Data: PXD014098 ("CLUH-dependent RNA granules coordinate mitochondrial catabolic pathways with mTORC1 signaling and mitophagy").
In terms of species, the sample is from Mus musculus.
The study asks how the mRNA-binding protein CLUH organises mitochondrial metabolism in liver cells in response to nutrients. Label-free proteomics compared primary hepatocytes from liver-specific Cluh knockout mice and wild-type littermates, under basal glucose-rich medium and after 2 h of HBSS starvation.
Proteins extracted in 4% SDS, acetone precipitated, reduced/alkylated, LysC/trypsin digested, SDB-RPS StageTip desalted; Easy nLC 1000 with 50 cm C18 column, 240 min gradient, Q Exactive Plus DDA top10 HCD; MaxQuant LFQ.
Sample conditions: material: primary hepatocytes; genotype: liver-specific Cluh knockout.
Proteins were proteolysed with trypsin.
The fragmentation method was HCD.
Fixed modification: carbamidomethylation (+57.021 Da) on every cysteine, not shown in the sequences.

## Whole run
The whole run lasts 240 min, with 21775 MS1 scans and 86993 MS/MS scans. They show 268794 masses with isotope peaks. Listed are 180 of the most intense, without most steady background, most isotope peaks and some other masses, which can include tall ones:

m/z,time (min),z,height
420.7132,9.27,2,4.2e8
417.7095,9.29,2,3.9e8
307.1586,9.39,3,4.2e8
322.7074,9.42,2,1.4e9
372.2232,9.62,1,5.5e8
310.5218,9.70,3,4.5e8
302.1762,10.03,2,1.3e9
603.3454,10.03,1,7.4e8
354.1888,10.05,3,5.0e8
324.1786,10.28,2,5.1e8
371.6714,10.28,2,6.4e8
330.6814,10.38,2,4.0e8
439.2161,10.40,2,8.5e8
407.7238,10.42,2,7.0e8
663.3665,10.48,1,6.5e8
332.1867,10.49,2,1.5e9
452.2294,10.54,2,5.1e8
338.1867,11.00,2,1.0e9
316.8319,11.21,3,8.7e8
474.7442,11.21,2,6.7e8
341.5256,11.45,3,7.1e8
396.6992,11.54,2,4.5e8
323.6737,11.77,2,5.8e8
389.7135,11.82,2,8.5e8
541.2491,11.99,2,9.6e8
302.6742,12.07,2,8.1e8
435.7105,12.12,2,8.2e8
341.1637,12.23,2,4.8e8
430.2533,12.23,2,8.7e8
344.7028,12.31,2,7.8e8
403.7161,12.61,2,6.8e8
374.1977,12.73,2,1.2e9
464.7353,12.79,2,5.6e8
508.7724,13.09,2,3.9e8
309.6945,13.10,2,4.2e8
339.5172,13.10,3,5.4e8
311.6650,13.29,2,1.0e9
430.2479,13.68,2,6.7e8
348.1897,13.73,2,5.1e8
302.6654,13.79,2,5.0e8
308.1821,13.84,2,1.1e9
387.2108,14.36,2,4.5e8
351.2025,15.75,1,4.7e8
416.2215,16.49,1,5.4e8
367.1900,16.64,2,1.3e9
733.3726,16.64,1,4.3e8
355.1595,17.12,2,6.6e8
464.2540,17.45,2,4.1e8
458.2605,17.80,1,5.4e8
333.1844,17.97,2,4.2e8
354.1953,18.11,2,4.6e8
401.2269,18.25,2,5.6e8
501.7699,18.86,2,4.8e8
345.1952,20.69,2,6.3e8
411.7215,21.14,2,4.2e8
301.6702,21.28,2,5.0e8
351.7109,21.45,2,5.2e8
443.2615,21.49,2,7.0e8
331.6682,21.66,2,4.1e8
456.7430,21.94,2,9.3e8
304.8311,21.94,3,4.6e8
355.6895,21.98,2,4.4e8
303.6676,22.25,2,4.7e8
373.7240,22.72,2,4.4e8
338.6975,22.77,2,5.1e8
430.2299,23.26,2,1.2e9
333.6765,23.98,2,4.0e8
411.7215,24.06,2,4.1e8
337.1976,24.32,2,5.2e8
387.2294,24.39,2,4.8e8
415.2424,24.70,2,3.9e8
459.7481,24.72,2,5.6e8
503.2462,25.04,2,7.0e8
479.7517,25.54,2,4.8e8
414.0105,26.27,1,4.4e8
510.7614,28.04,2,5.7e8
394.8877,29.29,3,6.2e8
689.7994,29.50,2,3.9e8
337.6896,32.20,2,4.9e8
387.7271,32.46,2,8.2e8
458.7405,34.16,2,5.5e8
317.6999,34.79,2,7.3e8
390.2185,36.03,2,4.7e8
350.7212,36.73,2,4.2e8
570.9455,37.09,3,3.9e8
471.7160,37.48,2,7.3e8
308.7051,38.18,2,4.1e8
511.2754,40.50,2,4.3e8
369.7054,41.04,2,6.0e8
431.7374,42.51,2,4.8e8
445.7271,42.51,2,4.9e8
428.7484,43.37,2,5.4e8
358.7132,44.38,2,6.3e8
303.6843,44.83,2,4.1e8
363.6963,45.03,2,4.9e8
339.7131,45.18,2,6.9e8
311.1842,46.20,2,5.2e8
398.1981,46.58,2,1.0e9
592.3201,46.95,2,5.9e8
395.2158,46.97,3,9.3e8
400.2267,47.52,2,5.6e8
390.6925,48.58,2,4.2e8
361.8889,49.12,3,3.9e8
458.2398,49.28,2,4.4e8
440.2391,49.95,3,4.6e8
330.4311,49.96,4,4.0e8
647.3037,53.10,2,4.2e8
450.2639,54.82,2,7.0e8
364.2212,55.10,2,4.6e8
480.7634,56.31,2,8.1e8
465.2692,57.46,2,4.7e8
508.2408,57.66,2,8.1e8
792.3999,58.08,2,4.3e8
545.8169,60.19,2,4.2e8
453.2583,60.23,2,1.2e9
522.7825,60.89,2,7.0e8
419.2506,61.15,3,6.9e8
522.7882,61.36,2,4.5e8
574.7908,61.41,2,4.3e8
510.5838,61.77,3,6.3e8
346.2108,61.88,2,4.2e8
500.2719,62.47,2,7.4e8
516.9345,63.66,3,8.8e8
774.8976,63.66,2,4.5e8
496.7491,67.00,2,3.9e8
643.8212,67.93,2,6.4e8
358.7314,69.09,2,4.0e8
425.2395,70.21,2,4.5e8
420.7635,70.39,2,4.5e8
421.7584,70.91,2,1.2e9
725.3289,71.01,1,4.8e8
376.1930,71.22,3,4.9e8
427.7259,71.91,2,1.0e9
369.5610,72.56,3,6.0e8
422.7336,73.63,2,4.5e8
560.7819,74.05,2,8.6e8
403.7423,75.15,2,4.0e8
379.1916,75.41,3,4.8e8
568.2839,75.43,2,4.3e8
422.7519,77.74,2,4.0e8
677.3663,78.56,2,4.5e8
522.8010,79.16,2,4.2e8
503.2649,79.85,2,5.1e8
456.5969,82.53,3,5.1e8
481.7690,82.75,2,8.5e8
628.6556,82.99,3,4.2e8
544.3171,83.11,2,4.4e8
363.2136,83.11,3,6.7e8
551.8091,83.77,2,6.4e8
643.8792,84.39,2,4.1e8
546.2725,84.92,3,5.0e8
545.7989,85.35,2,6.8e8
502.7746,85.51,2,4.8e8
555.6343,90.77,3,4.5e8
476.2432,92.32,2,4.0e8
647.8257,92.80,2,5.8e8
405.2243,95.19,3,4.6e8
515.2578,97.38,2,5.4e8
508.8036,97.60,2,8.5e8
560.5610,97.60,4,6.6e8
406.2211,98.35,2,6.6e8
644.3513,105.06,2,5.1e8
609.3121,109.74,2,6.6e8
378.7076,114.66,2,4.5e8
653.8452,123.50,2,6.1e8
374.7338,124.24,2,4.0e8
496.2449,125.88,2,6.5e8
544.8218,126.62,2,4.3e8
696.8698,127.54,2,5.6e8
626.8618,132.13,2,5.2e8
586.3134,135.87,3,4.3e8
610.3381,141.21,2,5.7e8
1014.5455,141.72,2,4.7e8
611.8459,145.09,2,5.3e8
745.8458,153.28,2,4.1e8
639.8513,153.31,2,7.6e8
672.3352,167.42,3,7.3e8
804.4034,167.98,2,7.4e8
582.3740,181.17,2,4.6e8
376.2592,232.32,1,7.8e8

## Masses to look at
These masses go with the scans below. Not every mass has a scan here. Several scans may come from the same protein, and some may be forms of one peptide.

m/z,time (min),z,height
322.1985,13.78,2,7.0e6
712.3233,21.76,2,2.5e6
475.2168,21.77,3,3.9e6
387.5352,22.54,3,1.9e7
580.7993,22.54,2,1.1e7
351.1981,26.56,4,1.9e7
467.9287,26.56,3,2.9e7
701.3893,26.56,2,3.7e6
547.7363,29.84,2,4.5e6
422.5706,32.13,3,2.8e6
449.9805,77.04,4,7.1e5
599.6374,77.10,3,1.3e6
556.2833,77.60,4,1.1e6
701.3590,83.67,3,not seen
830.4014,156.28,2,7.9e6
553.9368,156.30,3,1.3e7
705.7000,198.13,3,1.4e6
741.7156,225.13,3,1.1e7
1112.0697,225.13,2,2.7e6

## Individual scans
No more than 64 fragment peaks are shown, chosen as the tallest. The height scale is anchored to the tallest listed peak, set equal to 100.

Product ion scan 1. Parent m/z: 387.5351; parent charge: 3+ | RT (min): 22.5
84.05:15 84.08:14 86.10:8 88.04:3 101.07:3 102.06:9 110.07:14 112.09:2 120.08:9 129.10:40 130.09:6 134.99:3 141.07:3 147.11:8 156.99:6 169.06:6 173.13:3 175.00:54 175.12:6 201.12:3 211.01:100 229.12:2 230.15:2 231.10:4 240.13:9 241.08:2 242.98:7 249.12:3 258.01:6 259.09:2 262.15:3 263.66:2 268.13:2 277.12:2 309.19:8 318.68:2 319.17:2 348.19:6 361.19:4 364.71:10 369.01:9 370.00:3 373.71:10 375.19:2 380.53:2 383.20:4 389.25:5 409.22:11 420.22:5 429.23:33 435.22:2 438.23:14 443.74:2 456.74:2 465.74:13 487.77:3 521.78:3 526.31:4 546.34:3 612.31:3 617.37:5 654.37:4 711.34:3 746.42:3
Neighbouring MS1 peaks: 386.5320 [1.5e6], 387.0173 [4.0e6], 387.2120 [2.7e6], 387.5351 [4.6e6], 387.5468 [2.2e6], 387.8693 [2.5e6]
Peptide call: EGVEEAARTAK 0.99
Peak identities:
84.05  imm E-H2O
84.08  imm K-NH3
102.06  a1
112.09  imm R-NH3
129.10  y1-H2O
130.09  y1-NH3
147.11  y1
169.06  b2-H2O
201.12  y2-NH3
268.13  b3-H2O
309.19  y6++
364.71  y7-H2O++
373.71  y7++
429.23  y8-H2O++
438.23  y8++
487.77  y9++
546.34  y5
617.37  y6
746.42  y7

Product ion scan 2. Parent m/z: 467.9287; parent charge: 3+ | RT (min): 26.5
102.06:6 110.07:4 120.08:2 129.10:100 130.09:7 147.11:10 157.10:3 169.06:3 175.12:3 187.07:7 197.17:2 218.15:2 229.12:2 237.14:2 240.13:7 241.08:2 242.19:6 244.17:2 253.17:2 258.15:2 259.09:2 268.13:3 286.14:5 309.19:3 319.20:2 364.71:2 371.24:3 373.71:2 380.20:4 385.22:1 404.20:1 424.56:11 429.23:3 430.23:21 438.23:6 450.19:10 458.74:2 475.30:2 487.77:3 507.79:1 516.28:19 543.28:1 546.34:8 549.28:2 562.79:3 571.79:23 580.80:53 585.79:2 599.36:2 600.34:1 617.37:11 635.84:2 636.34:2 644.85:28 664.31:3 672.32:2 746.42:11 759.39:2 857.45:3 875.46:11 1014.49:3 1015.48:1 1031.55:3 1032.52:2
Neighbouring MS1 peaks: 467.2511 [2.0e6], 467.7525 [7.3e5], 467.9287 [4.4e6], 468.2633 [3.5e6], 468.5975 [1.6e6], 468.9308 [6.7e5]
Against scan 1, the neutral mass is about 241.18 Da heavier. Recurring here: scan 1's y1, y5, y6, y6++, y7, y7++, y8++ and y9++.
Peptide call: IKEGVEEAARTAK 0.99
Peak identities:
102.06  imm E
129.10  y1-H2O
130.09  y1-NH3
147.11  y1
157.10  GV internal
169.06  EG-H2O internal
187.07  EG internal
218.15  y2
229.12  VE internal
240.13  KE-H2O internal
241.08  EE-H2O internal
242.19  b2
258.15  KE internal
259.09  EE internal
268.13  EGV-H2O internal
286.14  EGV internal
309.19  y6++
319.20  y3
364.71  y7-H2O++
373.71  y7++
429.23  y8-H2O++
430.23  y12+++
438.23  y8++
475.30  y4
487.77  y9++
516.28  y10++
546.34  y5
571.79  y11-H2O++
580.80  y11++
600.34  y6-NH3
617.37  y6
635.84  y12-H2O++
644.85  y12++
746.42  y7
857.45  y8-H2O
875.46  y8
1031.55  y10
Probably mixed in: LRDLTCR, 2+, precursor 467.25. Ions: y1 175.12, b3 385.22, y4 549.28, b5 599.36, y5 664.31

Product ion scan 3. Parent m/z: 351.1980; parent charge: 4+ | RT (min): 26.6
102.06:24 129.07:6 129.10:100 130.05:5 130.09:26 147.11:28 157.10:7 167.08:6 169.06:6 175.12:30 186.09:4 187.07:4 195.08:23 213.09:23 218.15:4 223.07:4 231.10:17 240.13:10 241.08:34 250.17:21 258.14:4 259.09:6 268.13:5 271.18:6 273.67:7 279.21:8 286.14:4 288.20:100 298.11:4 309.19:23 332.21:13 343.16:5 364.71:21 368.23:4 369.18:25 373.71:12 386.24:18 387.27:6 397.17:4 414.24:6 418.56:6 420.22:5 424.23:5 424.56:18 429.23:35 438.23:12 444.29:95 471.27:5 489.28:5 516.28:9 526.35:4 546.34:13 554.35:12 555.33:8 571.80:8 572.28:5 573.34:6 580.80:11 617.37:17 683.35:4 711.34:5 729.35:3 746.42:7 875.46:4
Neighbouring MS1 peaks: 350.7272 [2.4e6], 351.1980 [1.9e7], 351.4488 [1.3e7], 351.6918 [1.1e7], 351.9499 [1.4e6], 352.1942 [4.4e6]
Same neutral mass as scan 2, at another charge and at about the same time. Recurring here: scan 2's y6, y6++, y7, y7++, y8, y8++, y10++ and y11++.
Peptide call: IKEGVEEAARTAK 0.99
Peak identities:
102.06  imm E
129.10  y1-H2O
130.09  y1-NH3
147.11  y1
218.15  y2
268.13  EGV-H2O internal
273.67  y5++
286.14  EGV internal
309.19  y6++
364.71  y7-H2O++
373.71  y7++
414.24  KEGV internal
429.23  y8-H2O++
438.23  y8++
516.28  y10++
546.34  y5
571.80  y11-H2O++
572.28  y11-NH3++
580.80  y11++
617.37  y6
746.42  y7
875.46  y8

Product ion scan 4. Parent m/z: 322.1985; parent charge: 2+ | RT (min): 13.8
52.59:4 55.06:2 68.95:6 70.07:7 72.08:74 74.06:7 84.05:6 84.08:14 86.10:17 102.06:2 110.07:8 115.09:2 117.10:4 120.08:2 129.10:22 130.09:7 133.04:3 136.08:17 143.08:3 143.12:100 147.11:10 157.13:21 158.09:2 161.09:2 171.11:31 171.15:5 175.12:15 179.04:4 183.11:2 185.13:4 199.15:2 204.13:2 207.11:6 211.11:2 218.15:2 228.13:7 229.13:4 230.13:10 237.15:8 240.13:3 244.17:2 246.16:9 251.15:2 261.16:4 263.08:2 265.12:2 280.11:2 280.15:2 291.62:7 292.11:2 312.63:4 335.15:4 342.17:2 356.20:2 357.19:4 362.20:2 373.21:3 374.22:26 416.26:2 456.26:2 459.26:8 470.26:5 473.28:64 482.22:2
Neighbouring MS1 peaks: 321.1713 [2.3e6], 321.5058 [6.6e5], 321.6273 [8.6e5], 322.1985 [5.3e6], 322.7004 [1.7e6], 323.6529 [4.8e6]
Peptide call: unassigned

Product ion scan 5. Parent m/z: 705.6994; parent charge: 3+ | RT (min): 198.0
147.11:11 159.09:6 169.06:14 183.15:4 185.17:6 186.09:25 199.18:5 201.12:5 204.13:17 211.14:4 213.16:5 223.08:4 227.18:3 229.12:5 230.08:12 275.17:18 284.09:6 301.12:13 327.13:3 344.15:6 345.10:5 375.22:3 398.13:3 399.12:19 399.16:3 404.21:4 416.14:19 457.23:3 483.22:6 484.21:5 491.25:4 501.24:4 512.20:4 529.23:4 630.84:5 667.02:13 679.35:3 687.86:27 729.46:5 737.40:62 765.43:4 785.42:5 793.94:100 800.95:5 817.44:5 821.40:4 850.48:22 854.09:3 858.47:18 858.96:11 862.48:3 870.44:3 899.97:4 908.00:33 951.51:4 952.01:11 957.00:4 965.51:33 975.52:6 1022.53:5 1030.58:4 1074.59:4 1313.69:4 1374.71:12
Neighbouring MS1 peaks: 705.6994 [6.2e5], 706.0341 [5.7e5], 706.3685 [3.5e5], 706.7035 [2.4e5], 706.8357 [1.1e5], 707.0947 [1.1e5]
Peptide call: ANDDIIVNWVNRTLSEAGK 0.99
Peak identities:
147.11  y1
159.09  imm W
169.06  b2-NH3
185.17  IV-CO internal
186.09  b2
199.18  II-CO internal
201.12  LS internal
204.13  y2
213.16  IV internal
227.18  II internal
229.12  DI internal
230.08  ND internal
275.17  y3
284.09  b3-NH3
301.12  b3
344.15  DDI internal
345.10  NDD internal
398.13  b4-H2O
399.12  b4-NH3
404.21  y4
416.14  b4
457.23  DDII internal
491.25  y5
512.20  b5-NH3
529.23  b5
630.84  y11++
679.35  y12-NH3++
687.86  y12++
737.40  y13++
785.42  y14-NH3++
793.94  y14++
850.48  y15++
908.00  y16++
957.00  y17-NH3++
965.51  y17++
975.52  y9
1022.53  y18++
1074.59  y10
1374.71  y12

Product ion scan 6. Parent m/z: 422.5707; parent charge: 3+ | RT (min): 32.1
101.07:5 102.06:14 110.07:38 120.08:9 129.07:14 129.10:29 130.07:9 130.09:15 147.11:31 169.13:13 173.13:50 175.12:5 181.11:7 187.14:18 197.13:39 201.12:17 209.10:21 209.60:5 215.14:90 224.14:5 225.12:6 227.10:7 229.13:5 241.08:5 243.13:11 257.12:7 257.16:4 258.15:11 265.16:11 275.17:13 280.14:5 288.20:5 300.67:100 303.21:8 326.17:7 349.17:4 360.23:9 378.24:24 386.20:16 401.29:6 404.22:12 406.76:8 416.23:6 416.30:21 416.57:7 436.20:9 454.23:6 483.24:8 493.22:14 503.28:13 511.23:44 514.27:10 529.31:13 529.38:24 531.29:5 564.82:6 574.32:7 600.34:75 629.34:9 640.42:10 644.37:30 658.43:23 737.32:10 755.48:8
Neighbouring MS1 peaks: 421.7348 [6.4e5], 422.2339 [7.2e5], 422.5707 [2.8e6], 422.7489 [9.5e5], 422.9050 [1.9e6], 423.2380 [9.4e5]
Peptide call: HAASSGPELLRK 0.99
Peak identities:
102.06  imm E
110.07  imm H
129.10  y1-H2O
130.09  y1-NH3
147.11  y1
181.11  a2
209.10  b2
280.14  b3
303.21  y2
349.17  b4-H2O
378.24  y6++
406.76  y7++
416.30  y3
416.57  p-H2O+++
436.20  b5-H2O
483.24  a6
493.22  b6-H2O
511.23  b6
529.31  y10++
529.38  y4
564.82  y11++
640.42  y5-H2O
658.43  y5
737.32  b8
755.48  y6

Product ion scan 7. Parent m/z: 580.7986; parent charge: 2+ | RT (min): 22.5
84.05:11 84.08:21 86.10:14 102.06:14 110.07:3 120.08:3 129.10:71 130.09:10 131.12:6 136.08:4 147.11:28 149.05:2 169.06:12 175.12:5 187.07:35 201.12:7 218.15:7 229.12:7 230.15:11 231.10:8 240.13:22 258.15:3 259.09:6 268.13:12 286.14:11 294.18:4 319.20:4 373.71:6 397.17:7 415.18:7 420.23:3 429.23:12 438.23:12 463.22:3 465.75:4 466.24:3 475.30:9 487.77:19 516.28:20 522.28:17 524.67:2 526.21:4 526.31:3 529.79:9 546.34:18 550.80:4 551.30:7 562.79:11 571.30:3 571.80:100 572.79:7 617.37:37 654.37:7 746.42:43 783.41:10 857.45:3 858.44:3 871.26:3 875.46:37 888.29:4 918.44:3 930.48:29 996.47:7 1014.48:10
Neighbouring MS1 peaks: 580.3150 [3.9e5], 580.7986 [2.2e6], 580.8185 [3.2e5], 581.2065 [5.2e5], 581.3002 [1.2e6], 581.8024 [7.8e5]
Same neutral mass as scan 1, in a different charge state and at about the same time. The peaks in common include that scan's y1, y5, y6, y7, y7++, y8++ and y9++.
Peptide call: EGVEEAARTAK 0.99
Peak identities:
84.05  imm E-H2O
84.08  imm K-NH3
102.06  a1
129.10  y1-H2O
130.09  y1-NH3
147.11  y1
169.06  b2-H2O
187.07  b2
201.12  y2-NH3
218.15  y2
229.12  VE internal
231.10  EE-CO internal
258.15  a3
259.09  EE internal
268.13  b3-H2O
286.14  b3
319.20  y3
373.71  y7++
397.17  b4-H2O
415.18  b4
429.23  y8-H2O++
438.23  y8++
463.22  b9-H2O++
475.30  y4
487.77  y9++
516.28  y10++
526.21  b5-H2O
546.34  y5
571.80  p-H2O++
617.37  y6
746.42  y7
857.45  y8-H2O
858.44  y8-NH3
875.46  y8
996.47  b10-H2O
1014.48  b10

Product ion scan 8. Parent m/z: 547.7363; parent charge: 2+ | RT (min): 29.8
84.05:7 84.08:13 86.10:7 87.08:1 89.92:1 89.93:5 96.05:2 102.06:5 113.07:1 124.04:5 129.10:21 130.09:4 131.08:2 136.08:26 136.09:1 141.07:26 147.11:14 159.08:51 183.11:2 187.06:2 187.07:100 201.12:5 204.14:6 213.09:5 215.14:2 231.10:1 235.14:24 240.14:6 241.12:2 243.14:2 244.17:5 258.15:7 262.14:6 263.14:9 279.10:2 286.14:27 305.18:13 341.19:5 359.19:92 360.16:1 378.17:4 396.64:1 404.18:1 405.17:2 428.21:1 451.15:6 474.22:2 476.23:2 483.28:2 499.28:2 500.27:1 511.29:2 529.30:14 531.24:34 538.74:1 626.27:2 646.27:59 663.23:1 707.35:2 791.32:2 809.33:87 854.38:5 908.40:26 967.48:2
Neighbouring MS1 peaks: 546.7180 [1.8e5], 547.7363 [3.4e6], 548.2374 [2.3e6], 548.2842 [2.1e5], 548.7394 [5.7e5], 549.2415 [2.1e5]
Peptide call: GEVYDGDPDK 0.99
Peak identities:
84.05  imm E-H2O
84.08  imm K-NH3
102.06  imm E
129.10  y1-H2O
130.09  y1-NH3
136.08  imm Y
147.11  y1
159.08  a2
187.07  b2
213.09  DP internal
235.14  VY-CO internal
258.15  a3
262.14  y2
263.14  VY internal
279.10  YD internal
286.14  b3
341.19  y3-H2O
359.19  y3
378.17  VYD internal
405.17  y7++
451.15  YDGD internal
474.22  y4
531.24  y5
538.74  p-H2O++
646.27  y6
791.32  y7-H2O
809.33  y7
908.40  y8

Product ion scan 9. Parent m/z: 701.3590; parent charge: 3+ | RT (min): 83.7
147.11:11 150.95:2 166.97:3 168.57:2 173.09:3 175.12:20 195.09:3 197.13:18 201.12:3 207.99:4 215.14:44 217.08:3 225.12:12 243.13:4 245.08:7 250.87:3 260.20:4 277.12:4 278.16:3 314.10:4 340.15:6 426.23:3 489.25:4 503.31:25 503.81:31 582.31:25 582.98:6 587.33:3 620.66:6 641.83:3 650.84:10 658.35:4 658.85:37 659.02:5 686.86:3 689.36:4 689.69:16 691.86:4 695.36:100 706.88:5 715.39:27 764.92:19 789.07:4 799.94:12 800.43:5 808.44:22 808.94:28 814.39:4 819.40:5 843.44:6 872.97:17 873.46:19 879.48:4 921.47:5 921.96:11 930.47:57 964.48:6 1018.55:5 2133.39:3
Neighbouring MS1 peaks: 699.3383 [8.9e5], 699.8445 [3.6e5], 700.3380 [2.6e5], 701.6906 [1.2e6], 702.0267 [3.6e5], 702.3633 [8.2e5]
Peptide call: ELDESVLGQTGPYRRPER 0.90
Peak identities:
175.12  y1
215.14  a2
217.08  ES internal
225.12  b2-H2O
243.13  b2
245.08  DE internal
340.15  b3-H2O
582.31  y15+++
658.35  y17+++
658.85  y11++
695.36  p-H2O+++
706.88  y12-NH3++
715.39  y12++
764.92  y13++
799.94  y14-NH3++
808.44  y14++
808.94  y14++ M+1
872.97  y15++
873.46  y15++ M+1
921.47  y16-H2O++
921.96  y16-NH3++
930.47  y16++
964.48  b17++

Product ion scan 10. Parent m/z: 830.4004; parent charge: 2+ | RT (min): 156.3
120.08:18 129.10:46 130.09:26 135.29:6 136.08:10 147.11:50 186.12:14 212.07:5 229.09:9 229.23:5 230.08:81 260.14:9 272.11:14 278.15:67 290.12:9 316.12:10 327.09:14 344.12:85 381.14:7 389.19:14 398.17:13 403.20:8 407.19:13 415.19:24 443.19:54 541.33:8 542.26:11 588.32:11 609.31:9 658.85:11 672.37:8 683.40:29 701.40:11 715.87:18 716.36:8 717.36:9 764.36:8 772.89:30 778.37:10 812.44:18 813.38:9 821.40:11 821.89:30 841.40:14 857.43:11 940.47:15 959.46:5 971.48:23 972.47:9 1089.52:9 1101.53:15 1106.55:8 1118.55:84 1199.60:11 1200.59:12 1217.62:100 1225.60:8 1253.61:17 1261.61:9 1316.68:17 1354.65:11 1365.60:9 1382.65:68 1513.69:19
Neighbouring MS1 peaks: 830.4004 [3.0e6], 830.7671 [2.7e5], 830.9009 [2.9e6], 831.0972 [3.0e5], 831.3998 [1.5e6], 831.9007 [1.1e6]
Peptide call: DNNVVFNRFFEMK 0.99
Peak identities:
120.08  imm F
129.10  y1-H2O
130.09  y1-NH3
147.11  y1
212.07  b2-H2O
229.09  NN internal
230.08  b2
260.14  y2-H2O
278.15  y2
316.12  a3
327.09  b3-NH3
344.12  b3
389.19  y3-H2O
407.19  y3
415.19  a4
443.19  b4
542.26  b5
609.31  y9++
658.85  y10++
715.87  y11++
772.89  y12++
821.40  p-H2O++
821.89  p-NH3++
959.46  b8
971.48  y7
1089.52  b9-NH3
1101.53  y8-NH3
1106.55  b9
1118.55  y8
1199.60  y9-H2O
1200.59  y9-NH3
1217.62  y9
1253.61  b10
1316.68  y10
1354.65  a11
1382.65  b11
1513.69  b12

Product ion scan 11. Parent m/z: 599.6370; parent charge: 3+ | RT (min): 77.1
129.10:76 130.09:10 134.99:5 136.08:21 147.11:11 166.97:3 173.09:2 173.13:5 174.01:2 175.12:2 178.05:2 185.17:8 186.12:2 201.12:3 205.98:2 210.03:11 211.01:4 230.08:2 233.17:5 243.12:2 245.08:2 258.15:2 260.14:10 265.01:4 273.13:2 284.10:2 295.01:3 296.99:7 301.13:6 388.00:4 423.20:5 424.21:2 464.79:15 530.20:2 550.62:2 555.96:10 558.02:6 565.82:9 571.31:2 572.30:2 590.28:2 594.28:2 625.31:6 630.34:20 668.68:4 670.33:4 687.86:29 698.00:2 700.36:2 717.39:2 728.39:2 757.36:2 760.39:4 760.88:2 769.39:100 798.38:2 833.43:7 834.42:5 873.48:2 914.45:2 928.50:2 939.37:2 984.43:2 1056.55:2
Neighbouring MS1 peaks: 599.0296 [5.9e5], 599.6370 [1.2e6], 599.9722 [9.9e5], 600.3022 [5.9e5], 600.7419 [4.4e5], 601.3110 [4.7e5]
Peptide call: MKYDESDNVLIRASR 0.99
Peak identities:
136.08  imm Y
175.12  y1
230.08  DN internal
243.12  b2-NH3
245.08  DE internal
260.14  b2
423.20  b3
464.79  y8++
555.96  y14+++
565.82  y10++
630.34  y11++
687.86  y12++
760.39  y13-H2O++
760.88  y13-NH3++
769.39  y13++
833.43  y14++

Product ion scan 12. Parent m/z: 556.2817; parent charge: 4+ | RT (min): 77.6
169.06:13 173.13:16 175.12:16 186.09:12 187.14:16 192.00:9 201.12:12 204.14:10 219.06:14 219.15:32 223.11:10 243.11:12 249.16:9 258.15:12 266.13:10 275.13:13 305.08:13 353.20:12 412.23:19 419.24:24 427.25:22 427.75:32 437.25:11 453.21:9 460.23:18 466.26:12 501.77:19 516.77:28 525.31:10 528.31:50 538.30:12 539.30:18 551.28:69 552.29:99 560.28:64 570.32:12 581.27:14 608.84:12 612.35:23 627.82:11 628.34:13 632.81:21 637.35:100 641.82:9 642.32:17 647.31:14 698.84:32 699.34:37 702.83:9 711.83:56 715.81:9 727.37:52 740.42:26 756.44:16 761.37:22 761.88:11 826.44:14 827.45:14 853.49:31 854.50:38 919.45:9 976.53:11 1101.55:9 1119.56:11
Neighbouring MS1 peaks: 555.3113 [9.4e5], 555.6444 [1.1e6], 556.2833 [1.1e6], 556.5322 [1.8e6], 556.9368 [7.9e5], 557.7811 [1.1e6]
Peptide call: YIRHYEGLSYNVDSLHQK 0.99
Peak identities:
249.16  a2
258.15  y2-NH3
412.23  y3
453.21  DSLH internal
460.23  b7++
516.77  b8++
525.31  y4
551.28  b9-H2O++
560.28  b9++
570.32  b4
612.35  y5
632.81  b10-H2O++
641.82  b10++
698.84  b11++
699.34  b11++ M+1
727.37  y6
826.44  y7
827.45  y7 M+1
919.45  b7
1101.55  b9-H2O
1119.56  b9

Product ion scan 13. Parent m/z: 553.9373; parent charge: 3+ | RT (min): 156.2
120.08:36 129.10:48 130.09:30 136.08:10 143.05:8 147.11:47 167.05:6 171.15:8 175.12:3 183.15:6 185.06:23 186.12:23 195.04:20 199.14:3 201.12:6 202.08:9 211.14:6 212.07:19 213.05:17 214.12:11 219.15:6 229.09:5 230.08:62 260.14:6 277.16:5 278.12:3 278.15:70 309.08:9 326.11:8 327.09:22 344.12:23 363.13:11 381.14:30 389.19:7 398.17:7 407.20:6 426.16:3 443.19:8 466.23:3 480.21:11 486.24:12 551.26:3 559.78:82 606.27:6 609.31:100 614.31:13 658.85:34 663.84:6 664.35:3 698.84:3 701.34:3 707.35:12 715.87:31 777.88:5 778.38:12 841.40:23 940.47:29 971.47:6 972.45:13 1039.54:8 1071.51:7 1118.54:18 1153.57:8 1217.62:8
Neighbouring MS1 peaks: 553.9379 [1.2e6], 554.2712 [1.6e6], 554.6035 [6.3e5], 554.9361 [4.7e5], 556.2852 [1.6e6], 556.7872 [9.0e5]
The same neutral mass as scan 10, in a different charge state and at about the same time. Shared peaks include scan 10's y2, y3, y7, y8, y9, y9++, y10++ and y11++.
Peptide call: DNNVVFNRFFEMK 0.99
Peak identities:
120.08  imm F
129.10  y1-H2O
130.09  y1-NH3
147.11  y1
171.15  VV-CO internal
186.12  NV-CO internal
199.14  VV internal
202.08  a2
212.07  b2-H2O
213.05  b2-NH3
214.12  NV internal
229.09  NN internal
230.08  b2
260.14  y2-H2O
278.15  y2
326.11  b3-H2O
327.09  b3-NH3
344.12  b3
389.19  y3-H2O
407.20  y3
426.16  b4-NH3
443.19  b4
486.24  y7++
551.26  y8-NH3++
559.78  y8++
609.31  y9++
658.85  y10++
701.34  y5
707.35  y11-NH3++
715.87  y11++
971.47  y7
1118.54  y8
1217.62  y9

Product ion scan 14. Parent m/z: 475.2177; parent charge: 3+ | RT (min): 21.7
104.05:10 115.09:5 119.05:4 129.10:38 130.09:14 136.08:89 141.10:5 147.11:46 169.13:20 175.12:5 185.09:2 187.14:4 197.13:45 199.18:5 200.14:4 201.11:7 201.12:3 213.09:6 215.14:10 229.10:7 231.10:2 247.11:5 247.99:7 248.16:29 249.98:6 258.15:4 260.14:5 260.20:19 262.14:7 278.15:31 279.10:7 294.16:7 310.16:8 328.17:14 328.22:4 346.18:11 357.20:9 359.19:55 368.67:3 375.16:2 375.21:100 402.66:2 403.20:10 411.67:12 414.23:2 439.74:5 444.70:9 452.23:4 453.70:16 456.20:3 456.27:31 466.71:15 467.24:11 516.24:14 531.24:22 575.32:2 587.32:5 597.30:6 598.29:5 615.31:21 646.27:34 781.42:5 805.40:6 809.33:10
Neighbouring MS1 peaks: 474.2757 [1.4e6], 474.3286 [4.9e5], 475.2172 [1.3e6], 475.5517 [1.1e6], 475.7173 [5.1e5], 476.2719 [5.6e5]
Compared with scan 8, the neutral mass is about 329.17 Da heavier. Shared peaks include that scan's y1, y2, y3, y5, y6 and y7. Shifted by that mass: that scan's b2 to 516.24 (b5 here), b3 to 615.31 (b6 here).
Peptide call: NSKGEVYDGDPDK 0.99
Peak identities:
129.10  y1-H2O
130.09  y1-NH3
136.08  imm Y
147.11  y1
229.10  y4-NH3++
262.14  y2
359.19  y3
414.23  KGEV internal
466.71  b9-H2O++
516.24  b5
531.24  y5
587.32  a6
597.30  b6-H2O
615.31  b6
646.27  y6
809.33  y7

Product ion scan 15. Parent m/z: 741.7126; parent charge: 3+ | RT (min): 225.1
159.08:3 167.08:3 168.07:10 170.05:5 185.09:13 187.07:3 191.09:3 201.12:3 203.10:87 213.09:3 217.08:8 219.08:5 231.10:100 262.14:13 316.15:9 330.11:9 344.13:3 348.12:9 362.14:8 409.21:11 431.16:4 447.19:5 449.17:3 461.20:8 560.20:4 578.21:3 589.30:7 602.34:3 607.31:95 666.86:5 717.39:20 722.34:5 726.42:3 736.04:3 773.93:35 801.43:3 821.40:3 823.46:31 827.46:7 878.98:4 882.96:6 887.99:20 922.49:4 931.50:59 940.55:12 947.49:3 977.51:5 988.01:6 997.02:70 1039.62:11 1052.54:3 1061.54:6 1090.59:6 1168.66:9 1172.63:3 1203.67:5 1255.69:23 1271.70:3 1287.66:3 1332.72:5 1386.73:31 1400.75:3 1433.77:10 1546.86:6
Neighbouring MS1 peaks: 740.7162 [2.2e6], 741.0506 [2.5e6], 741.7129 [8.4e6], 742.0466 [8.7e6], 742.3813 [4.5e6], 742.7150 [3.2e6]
Peptide call: TEMSEVLTEILRVDPTFDK 0.99
Peak identities:
191.09  MS-CO internal
203.10  a2
213.09  b2-H2O
217.08  SE internal
219.08  MS internal
231.10  b2
262.14  y2
316.15  SEV internal
330.11  EMS-H2O internal
344.13  b3-H2O
348.12  EMS internal
362.14  b3
409.21  y3
431.16  b4-H2O
447.19  MSEV internal
449.17  b4
461.20  DPTF internal
560.20  b5-H2O
578.21  b5
589.30  y5-H2O
602.34  y10++
607.31  y5
666.86  y11++
717.39  y12++
722.34  y6
736.04  p-NH3+++
773.93  y13++
821.40  y7
823.46  y14++
878.98  y15-H2O++
887.99  y15++
922.49  y16-H2O++
931.50  y16++
977.51  y8
988.01  y17-H2O++
997.02  y17++
1052.54  y18-H2O++
1061.54  y18++
1090.59  y9
1203.67  y10
1332.72  y11
1433.77  y12
1546.86  y13

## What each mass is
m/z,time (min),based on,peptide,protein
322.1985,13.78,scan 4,unknown,-
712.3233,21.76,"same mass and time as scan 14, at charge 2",NSKGEVYDGDPDK,Timm44
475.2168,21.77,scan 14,NSKGEVYDGDPDK,Timm44
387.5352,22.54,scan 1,EGVEEAARTAK,Timm44
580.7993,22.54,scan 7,EGVEEAARTAK,Timm44
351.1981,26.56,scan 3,IKEGVEEAARTAK,Timm44
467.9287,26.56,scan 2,IKEGVEEAARTAK,Timm44
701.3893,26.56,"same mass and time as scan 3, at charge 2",IKEGVEEAARTAK,Timm44
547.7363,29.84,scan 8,GEVYDGDPDK,Timm44
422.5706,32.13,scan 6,HAASSGPELLRK,Adam10
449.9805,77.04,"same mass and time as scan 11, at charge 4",MKYDESDNVLIRASR,Timm44
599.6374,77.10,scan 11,MKYDESDNVLIRASR,Timm44
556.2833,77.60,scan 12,YIRHYEGLSYNVDSLHQK,Adam10
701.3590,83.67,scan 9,ELDESVLGQTGPYRRPER,Timm44
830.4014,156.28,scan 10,DNNVVFNRFFEMK,Timm44
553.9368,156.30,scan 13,DNNVVFNRFFEMK,Timm44
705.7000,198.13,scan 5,ANDDIIVNWVNRTLSEAGK,Pls3
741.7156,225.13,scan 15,TEMSEVLTEILRVDPTFDK,Timm44
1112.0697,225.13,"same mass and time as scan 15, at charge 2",TEMSEVLTEILRVDPTFDK,Timm44

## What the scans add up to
- Scans 1, 2, 3, 7, 8, 9, 10, 11, 13, 14 and 15: 8 peptides of Mitochondrial import inner membrane translocase subunit TIM44 (Timm44, O35857). These scans cover residues 145-157, 189-206, 250-277, 294-312 and 403-415 of its 452 residues.
- Scans 6 and 12: 2 peptides of Disintegrin and metalloproteinase domain-containing protein 10 (Adam10, O35598). These scans cover residues 28-45 and 201-212 of its 749 residues.